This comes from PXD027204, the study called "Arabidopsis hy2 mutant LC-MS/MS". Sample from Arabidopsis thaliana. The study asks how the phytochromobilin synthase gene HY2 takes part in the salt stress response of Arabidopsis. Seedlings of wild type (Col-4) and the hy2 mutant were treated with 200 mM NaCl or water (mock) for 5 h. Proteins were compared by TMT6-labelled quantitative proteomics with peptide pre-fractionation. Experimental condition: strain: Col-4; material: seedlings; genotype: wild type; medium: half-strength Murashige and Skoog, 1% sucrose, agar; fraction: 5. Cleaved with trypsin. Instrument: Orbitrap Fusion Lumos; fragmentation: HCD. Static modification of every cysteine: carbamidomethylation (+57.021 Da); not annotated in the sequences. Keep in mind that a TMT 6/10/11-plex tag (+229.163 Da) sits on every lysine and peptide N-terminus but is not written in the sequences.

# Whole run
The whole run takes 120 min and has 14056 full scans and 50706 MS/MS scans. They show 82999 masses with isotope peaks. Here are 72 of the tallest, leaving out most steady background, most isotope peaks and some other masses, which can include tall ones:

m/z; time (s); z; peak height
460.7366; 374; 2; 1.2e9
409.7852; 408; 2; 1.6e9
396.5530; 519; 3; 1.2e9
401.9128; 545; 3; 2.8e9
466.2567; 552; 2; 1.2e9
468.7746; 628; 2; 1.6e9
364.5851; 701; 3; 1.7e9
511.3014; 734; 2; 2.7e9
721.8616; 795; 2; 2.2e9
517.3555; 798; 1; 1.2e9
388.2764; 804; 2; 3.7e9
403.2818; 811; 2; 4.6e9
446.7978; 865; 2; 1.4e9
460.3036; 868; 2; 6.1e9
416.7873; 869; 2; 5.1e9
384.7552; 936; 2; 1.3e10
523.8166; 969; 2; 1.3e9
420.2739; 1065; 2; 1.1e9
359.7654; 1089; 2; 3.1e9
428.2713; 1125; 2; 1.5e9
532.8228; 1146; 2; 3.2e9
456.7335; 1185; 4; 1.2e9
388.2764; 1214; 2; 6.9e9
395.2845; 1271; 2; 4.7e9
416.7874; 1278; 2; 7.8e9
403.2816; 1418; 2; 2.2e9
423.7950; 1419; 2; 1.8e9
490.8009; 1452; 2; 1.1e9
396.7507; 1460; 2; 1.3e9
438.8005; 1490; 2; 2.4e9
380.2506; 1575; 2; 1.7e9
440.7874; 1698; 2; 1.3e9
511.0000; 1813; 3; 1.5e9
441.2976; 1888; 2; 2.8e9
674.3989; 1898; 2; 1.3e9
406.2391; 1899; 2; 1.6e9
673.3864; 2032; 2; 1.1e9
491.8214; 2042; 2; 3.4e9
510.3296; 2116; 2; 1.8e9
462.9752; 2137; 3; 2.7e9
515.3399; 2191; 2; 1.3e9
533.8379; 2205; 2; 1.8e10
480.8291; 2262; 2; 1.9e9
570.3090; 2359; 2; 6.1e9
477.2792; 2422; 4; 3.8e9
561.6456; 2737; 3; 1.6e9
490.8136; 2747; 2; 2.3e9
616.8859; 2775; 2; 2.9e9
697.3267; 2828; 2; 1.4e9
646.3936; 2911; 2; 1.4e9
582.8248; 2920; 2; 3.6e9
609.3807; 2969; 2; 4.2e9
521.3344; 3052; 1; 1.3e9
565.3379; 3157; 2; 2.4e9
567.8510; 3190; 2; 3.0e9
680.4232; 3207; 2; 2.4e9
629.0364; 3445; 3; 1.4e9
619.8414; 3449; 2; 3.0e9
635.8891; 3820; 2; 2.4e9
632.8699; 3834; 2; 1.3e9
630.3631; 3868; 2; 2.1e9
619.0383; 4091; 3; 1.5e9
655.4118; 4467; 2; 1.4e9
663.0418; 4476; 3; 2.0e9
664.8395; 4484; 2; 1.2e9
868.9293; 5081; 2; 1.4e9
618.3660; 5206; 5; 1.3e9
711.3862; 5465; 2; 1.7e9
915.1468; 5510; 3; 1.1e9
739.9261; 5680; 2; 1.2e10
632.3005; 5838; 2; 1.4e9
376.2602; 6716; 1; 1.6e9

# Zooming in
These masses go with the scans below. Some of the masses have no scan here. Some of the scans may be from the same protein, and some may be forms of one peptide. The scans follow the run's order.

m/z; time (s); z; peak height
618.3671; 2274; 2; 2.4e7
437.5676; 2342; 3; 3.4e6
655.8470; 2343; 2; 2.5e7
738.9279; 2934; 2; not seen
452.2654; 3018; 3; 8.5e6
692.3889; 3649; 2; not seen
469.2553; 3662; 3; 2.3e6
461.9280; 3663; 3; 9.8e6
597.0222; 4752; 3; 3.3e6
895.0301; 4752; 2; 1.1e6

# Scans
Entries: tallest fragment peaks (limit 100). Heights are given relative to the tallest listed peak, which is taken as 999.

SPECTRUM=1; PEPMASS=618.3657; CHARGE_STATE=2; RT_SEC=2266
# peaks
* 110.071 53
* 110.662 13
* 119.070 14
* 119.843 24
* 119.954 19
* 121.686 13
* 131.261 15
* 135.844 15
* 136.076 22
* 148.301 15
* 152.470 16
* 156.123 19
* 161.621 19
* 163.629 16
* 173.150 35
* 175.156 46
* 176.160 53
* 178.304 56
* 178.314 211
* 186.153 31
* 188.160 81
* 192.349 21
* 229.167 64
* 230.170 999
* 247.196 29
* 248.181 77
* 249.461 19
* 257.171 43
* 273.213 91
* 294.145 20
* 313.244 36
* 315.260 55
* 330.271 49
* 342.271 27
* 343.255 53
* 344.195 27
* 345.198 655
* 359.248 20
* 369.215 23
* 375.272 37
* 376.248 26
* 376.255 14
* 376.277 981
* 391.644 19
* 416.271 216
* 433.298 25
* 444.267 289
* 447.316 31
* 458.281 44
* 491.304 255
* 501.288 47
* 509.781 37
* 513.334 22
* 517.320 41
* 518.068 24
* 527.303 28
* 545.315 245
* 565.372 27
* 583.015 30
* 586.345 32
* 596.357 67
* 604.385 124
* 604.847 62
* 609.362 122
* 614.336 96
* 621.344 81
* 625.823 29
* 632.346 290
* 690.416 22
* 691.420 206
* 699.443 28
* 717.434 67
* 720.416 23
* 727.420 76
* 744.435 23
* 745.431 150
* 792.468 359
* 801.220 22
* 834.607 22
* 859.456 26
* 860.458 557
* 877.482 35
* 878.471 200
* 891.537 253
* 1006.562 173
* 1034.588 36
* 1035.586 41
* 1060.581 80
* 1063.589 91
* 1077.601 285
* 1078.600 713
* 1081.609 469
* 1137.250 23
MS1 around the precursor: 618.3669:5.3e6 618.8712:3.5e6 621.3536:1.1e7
Identified fragments: cleaved tag (230.170) | b1 (345.198) | y1-NH3 (359.248) | y1 (376.277) | a2 (416.271) | b2 (444.267) | y2 (491.304) | a3 (517.320) | b3-H2O (527.303) | b3 (545.315) | y3 (604.385) | parent-H2O^2+ (609.362) | b4-H2O (614.336) | b4 (632.346) | y4 (691.420) | a5 (717.434) | b5-H2O (727.420) | b5 (745.431) | y5 (792.468) | b6 (860.458) | y6 (891.537)
Leading candidate: DVTSIDK 0.99
Protein: Phosphoglycerate mutase family protein (At3g60440, F4JBU0)

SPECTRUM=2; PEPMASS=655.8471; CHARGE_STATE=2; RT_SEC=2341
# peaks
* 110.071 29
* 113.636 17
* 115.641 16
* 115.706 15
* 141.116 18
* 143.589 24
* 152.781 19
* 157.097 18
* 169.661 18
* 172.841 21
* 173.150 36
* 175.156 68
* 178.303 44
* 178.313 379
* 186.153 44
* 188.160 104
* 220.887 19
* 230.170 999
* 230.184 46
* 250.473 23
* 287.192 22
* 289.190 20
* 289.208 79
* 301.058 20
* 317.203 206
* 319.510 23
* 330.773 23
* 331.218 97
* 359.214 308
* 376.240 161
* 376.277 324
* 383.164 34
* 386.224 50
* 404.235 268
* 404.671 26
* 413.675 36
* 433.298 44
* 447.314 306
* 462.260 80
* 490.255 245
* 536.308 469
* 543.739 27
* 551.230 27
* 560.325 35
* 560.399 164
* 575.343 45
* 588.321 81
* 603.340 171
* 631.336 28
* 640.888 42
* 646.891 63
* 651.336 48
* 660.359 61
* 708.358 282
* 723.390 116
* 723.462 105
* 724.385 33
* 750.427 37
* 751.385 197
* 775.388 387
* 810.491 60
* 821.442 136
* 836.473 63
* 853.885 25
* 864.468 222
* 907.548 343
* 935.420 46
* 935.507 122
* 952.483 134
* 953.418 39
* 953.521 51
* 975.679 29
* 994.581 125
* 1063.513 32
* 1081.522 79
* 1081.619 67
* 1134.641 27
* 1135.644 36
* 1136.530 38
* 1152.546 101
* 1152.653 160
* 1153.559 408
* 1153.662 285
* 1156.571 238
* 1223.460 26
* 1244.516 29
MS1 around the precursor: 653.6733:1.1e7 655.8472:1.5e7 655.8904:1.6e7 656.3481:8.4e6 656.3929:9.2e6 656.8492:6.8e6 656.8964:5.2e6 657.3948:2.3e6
Identified fragments: cleaved tag (230.170) | a1 (331.218) | b1 (359.214) | y1 (376.277) | a2 (462.260) | b2 (490.255) | y2 (536.308) | a3 (575.343) | b3 (603.340) | y3 (651.336) | b4 (660.359) | y4 (708.358) | b5 (775.388) | y5 (821.442) | b6 (935.420) | y6 (952.483)
Leading candidate: EMLGDCK 0.99
Protein: Outer envelope protein 64, chloroplastic (OEP64, Q9LVH5)
Likely also present: SSPSYLAK, charge 2, m/z 655.89; its peaks: b2 (404.235) | y2 (447.314) | y3 (560.399) | b4 (588.321) | y4 (723.462) | b5 (751.385) | y5 (810.491) | b6 (864.468) | y6 (907.548) | b7 (935.507) | y7 (994.581)

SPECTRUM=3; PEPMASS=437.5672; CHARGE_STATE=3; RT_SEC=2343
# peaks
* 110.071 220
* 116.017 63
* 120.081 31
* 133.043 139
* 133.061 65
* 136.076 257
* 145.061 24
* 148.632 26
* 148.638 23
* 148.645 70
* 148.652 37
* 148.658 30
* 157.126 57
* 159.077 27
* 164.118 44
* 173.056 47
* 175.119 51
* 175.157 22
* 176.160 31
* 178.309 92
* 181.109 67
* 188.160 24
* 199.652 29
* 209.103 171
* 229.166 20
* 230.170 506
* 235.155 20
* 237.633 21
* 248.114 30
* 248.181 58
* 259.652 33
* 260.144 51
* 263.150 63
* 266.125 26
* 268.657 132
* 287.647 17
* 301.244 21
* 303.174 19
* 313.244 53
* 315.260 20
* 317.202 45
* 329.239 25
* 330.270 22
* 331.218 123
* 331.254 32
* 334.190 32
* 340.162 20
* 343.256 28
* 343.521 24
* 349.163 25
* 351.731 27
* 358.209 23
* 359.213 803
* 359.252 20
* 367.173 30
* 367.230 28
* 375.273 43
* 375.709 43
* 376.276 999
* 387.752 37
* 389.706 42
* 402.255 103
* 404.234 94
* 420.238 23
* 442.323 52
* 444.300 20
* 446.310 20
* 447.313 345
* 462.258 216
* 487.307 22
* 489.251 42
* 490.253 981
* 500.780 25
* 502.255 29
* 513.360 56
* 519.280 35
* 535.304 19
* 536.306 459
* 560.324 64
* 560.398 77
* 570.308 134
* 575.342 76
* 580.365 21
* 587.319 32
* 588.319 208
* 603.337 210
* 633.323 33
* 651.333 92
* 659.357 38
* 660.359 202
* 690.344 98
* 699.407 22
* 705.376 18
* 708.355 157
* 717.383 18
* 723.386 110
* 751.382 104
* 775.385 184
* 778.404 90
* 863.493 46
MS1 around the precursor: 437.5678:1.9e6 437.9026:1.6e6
Same neutral mass as scan 2, at another charge and at about the same time. The peaks in common include scan 2's b2, b3, b4, b5, y1, y2, y3 and y4.
Identified fragments: C(cam) immonium (133.043) | int GD-CO (145.061) | int GD (173.056) | cleaved tag (230.170) | y2-NH3^2+ (260.144) | y2^2+ (268.657) | a1 (331.218) | b1 (359.213) | y1-NH3 (359.252) | y1 (376.276) | a2 (462.258) | b2 (490.253) | y2-NH3 (519.280) | y2 (536.306) | a3 (575.342) | b3 (603.337) | y3-H2O (633.323) | y3 (651.333) | b4 (660.359) | y4-H2O (690.344) | y4 (708.355) | b5 (775.385)
Leading candidate: EMLGDCK 0.99
Protein: Outer envelope protein 64, chloroplastic (OEP64, Q9LVH5)

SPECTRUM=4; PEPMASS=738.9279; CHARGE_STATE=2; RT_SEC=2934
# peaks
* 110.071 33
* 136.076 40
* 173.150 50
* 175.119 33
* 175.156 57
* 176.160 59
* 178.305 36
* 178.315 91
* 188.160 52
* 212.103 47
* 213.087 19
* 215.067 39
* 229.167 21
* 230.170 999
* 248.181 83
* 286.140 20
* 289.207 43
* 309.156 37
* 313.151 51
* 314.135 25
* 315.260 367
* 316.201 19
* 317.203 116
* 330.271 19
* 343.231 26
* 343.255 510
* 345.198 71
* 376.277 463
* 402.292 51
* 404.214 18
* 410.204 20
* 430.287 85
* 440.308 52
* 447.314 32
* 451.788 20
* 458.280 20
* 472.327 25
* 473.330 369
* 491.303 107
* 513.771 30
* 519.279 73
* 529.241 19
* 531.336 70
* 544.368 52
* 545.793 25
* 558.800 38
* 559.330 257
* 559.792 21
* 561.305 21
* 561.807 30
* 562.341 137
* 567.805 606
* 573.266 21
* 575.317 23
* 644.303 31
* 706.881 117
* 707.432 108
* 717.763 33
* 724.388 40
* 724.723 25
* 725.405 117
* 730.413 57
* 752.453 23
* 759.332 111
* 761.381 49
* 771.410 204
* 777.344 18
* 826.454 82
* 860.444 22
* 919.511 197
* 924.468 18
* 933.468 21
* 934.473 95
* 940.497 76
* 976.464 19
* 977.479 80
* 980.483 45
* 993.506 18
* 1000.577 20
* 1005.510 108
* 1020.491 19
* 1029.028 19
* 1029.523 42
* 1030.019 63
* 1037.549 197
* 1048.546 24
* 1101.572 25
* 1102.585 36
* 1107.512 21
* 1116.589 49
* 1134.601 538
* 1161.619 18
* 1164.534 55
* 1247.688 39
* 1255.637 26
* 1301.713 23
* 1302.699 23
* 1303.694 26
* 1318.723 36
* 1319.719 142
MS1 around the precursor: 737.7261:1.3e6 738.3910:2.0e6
Identified fragments: Y immonium (136.076) | int PN (212.103) | cleaved tag (230.170) | int PPN (309.156) | int PNT (313.151) | a1 (315.260) | b1 (343.255) | y1 (376.277) | int PPNT (410.204) | b2 (440.308) | y2 (491.303) | y7^2+ (519.279) | y8-H2O^2+ (558.800) | y3 (562.341) | y8^2+ (567.805) | int PPNTY (573.266) | int PPNTYA (644.303) | y4 (725.405) | parent-NH3^2+ (730.413) | b5 (752.453) | y5 (826.454) | y6 (940.497) | y7 (1037.549) | b8 (1101.572) | y8-H2O (1116.589) | y8 (1134.601)
Leading candidate: LPPNTYADK 0.99
Protein: DENN domain and WD repeat-containing protein SCD1 (SCD1, Q8RXA7)

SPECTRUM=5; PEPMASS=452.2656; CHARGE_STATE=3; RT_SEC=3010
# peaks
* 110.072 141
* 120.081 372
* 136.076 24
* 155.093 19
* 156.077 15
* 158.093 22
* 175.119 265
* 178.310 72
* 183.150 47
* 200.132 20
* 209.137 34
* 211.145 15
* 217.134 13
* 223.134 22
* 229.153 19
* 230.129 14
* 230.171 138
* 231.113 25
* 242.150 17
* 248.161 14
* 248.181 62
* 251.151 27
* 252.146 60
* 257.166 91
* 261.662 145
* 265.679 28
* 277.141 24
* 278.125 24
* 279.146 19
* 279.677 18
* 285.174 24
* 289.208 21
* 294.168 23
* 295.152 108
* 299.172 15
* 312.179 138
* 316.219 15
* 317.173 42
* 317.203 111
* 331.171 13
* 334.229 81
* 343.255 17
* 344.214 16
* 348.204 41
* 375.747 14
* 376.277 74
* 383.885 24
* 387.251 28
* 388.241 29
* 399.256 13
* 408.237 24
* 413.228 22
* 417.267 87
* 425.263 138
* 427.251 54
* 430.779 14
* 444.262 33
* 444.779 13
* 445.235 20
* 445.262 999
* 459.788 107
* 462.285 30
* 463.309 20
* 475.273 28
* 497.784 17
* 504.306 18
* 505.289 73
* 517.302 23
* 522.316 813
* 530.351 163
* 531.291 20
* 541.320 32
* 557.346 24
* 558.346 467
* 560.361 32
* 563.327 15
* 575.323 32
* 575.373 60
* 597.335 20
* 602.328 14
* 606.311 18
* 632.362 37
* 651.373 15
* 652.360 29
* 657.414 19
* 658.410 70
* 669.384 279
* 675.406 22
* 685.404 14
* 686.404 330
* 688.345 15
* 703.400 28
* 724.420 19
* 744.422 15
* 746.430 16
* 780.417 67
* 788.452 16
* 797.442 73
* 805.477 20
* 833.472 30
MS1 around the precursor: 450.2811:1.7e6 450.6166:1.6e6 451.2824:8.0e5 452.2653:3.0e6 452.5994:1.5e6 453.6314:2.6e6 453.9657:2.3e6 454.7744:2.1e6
Identified fragments: H immonium (110.072) | F immonium (120.081) | y1-NH3 (158.093) | y1 (175.119) | int PI-CO (183.150) | int PI (211.145) | cleaved tag (230.171) | int QI (242.150) | int IH (251.151) | y4^2+ (261.662) | a1 (289.208) | y2-H2O (294.168) | y2-NH3 (295.152) | y2 (312.179) | b1 (317.203) | int PIH (348.204) | y3-NH3 (408.237) | a2 (417.267) | y3 (425.263) | b2-H2O (427.251) | b2 (445.262) | y4-H2O (504.306) | y4-NH3 (505.289) | y4 (522.316) | a3 (530.351) | b3-NH3 (541.320) | b3 (558.346) | y5-NH3 (652.360) | a4 (658.410) | y5 (669.384) | b4 (686.404) | y6-NH3 (780.417) | y6 (797.442) | a5 (805.477) | b5 (833.472)
Leading candidate: SQIQFPIHR 0.99
Protein: Phosphoglycerate mutase family protein (At3g60440, F4JBU0)

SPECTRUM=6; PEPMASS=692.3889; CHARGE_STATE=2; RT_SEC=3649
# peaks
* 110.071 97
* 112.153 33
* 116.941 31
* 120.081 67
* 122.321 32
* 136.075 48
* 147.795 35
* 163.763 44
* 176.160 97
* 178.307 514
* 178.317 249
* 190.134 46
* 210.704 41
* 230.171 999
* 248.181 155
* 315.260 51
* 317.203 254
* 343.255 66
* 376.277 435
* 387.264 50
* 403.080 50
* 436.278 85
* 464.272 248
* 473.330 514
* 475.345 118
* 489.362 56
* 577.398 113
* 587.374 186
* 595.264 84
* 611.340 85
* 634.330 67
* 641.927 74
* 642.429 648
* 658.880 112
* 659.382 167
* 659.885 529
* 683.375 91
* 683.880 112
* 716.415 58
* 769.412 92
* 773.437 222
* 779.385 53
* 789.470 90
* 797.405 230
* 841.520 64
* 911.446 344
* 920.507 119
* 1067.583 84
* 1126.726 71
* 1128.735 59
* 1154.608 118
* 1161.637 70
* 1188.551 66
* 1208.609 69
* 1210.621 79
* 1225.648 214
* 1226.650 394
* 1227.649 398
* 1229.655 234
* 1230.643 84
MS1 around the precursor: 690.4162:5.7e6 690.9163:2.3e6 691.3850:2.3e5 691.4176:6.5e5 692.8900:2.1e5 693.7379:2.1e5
Identified fragments: F immonium (120.081) | cleaved tag (230.171) | b1 (317.203) | y1 (376.277) | a2 (436.278) | b2 (464.272) | y2 (473.330) | y3 (587.374) | b3 (611.340) | parent-NH3^2+ (683.880) | y4 (716.415) | a5 (769.412) | y5 (773.437) | b5 (797.405) | b6 (911.446) | y6 (920.507) | y7 (1067.583)
Leading candidate: SFFGENPK 0.99
Protein: Aldehyde dehydrogenase family 3 member F1 (ALDH3F1, Q70E96)

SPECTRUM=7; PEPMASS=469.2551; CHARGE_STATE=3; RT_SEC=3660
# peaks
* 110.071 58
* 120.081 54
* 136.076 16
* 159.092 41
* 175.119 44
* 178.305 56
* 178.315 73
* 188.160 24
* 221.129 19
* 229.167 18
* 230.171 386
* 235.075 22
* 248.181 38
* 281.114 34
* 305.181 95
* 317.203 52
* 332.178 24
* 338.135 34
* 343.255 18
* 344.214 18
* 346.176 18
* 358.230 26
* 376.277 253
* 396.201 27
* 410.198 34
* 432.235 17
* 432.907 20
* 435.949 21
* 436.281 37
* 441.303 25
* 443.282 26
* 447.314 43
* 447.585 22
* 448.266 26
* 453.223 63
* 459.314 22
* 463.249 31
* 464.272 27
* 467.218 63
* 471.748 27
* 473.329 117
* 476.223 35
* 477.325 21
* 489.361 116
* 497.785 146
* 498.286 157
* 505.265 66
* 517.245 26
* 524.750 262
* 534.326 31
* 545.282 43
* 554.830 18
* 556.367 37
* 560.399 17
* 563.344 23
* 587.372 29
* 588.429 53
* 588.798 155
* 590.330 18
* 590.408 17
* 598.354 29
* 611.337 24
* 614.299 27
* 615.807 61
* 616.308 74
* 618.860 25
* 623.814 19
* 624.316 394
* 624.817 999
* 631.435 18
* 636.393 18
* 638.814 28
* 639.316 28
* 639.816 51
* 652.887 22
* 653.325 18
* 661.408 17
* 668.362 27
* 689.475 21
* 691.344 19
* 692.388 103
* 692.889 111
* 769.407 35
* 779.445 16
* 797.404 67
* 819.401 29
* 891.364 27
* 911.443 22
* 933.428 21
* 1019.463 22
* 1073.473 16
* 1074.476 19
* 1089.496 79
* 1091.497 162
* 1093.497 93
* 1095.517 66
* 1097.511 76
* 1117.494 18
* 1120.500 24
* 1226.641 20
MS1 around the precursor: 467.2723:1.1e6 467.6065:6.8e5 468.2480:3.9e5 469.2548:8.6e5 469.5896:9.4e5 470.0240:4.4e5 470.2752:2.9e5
Identified fragments: F immonium (120.081) | cleaved tag (230.171) | b1 (317.203) | y1 (376.277) | a2 (436.281) | parent-H2O^3+ (463.249) | b2 (464.272) | y6^2+ (471.748) | y2 (473.329) | y7^2+ (545.282) | y3 (587.372) | b3 (611.337) | b4 (668.362) | b6 (933.428)
Leading candidate: SFFGENPK plus a sodium ion in place of a proton (+21.982 Da), site not determined 0.40
Protein: Aldehyde dehydrogenase family 3 member F1 (ALDH3F1, Q70E96), if the peptide is right

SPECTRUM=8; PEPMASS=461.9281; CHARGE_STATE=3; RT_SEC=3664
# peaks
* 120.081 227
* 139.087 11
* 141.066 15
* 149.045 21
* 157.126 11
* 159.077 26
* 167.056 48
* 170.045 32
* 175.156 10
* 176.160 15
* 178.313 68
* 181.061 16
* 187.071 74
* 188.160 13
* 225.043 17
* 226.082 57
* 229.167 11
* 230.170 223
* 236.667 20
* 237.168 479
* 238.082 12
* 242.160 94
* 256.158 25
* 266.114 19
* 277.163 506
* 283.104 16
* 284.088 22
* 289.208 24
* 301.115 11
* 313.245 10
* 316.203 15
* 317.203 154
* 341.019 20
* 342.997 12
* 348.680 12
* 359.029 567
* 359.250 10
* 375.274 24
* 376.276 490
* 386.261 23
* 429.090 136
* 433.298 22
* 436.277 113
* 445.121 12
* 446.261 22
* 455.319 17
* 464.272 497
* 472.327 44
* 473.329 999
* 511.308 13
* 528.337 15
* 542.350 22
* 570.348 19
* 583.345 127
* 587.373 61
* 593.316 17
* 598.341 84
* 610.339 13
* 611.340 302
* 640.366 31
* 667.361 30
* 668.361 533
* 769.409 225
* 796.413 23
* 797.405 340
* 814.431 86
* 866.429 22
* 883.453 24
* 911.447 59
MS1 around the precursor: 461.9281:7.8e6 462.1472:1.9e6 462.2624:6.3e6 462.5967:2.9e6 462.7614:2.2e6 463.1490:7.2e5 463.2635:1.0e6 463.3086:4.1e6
The same neutral mass as scan 6, in a different charge state and at about the same time. The peaks in common include that scan's b1, b2, b3, b5, b6, y1, y2 and y3.
Identified fragments: F immonium (120.081) | int GE-CO (159.077) | int GE (187.071) | cleaved tag (230.170) | y2^2+ (237.168) | int GEN-H2O (283.104) | a1 (289.208) | int GEN (301.115) | b1 (317.203) | y1-NH3 (359.250) | y1 (376.276) | a2 (436.277) | b2-H2O (446.261) | y2-H2O (455.319) | b2 (464.272) | y2 (473.329) | y3-NH3 (570.348) | a3 (583.345) | y3 (587.373) | b3 (611.340) | a4 (640.366) | b4 (668.361) | a5 (769.409) | b5 (797.405) | a6 (883.453) | b6 (911.447)
Leading candidate: SFFGENPK 0.99
Protein: Aldehyde dehydrogenase family 3 member F1 (ALDH3F1, Q70E96)

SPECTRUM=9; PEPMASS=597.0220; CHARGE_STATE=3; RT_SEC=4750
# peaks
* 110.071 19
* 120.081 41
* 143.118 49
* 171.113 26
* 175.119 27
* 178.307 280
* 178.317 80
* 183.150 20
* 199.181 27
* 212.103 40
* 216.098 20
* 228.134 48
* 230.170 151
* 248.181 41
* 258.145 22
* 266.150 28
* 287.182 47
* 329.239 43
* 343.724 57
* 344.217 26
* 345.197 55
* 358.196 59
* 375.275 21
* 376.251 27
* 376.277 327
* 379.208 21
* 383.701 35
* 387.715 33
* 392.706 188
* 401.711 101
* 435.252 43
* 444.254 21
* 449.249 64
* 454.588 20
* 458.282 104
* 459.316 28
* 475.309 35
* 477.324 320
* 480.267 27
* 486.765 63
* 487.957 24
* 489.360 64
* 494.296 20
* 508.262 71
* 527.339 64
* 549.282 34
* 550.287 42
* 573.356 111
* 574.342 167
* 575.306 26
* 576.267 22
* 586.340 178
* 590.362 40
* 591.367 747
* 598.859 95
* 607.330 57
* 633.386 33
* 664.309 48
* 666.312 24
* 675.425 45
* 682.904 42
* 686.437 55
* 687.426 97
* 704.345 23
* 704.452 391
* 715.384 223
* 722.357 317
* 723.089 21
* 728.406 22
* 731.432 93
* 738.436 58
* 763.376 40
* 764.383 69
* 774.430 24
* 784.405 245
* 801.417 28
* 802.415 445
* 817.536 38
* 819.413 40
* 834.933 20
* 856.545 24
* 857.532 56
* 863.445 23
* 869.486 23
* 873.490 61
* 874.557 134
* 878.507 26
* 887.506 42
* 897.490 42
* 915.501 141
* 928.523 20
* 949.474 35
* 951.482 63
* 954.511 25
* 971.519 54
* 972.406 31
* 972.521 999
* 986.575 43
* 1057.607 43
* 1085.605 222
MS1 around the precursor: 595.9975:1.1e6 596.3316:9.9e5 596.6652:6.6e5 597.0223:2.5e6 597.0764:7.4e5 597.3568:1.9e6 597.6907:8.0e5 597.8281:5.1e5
Identified fragments: int IG-CO (143.118) | int IG (171.113) | int NT (216.098) | int IN (228.134) | cleaved tag (230.170) | int SIG (258.145) | y3-H2O^2+ (287.182) | y4-H2O^2+ (343.724) | y4-NH3^2+ (344.217) | b1 (345.197) | y1 (376.277) | b2 (458.282) | y2-H2O (459.316) | y2 (477.324) | y3-H2O (573.356) | y3-NH3 (574.342) | b3 (586.340) | y3 (591.367) | y4-H2O (686.437) | y4-NH3 (687.426) | y4 (704.452) | b4 (715.384) | b5-H2O (784.405) | b5 (802.415) | y5 (817.536) | y6-H2O (856.545) | y6-NH3 (857.532) | y6 (874.557) | a6 (887.506) | b6-H2O (897.490) | b6 (915.501) | b7-H2O (954.511) | b7 (972.521) | a8 (1057.607) | b8 (1085.605)
Leading candidate: DIQESIGIINTK 0.99
Protein: Aldehyde dehydrogenase family 3 member F1 (ALDH3F1, Q70E96)

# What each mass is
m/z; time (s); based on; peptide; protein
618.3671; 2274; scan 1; DVTSIDK; Phosphoglycerate mutase family protein (F4JBU0)
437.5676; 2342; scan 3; EMLGDCK; OEP64
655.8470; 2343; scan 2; EMLGDCK; OEP64
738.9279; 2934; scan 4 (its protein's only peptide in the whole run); LPPNTYADK; SCD1 (rests on one peptide)
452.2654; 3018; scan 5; SQIQFPIHR; Phosphoglycerate mutase family protein (F4JBU0)
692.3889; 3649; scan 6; SFFGENPK; ALDH3F1
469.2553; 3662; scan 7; SFFGENPK plus a sodium ion in place of a proton (+21.982 Da), site not determined (only a guess); ALDH3F1, if the peptide is right
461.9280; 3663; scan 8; SFFGENPK; ALDH3F1
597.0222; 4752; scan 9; DIQESIGIINTK; ALDH3F1
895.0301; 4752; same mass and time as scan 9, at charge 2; DIQESIGIINTK; ALDH3F1

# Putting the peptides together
- Scans 1 and 5: 2 peptides of Phosphoglycerate mutase family protein (At3g60440, F4JBU0). These scans cover residues 83-91 and 125-131 of its 291 residues.
- Scans 6, 8 and 9: 2 peptides of Aldehyde dehydrogenase family 3 member F1 (ALDH3F1, Q70E96). These scans cover residues 278-285 and 359-370 of its 484 residues. Scan 7 may belong here too.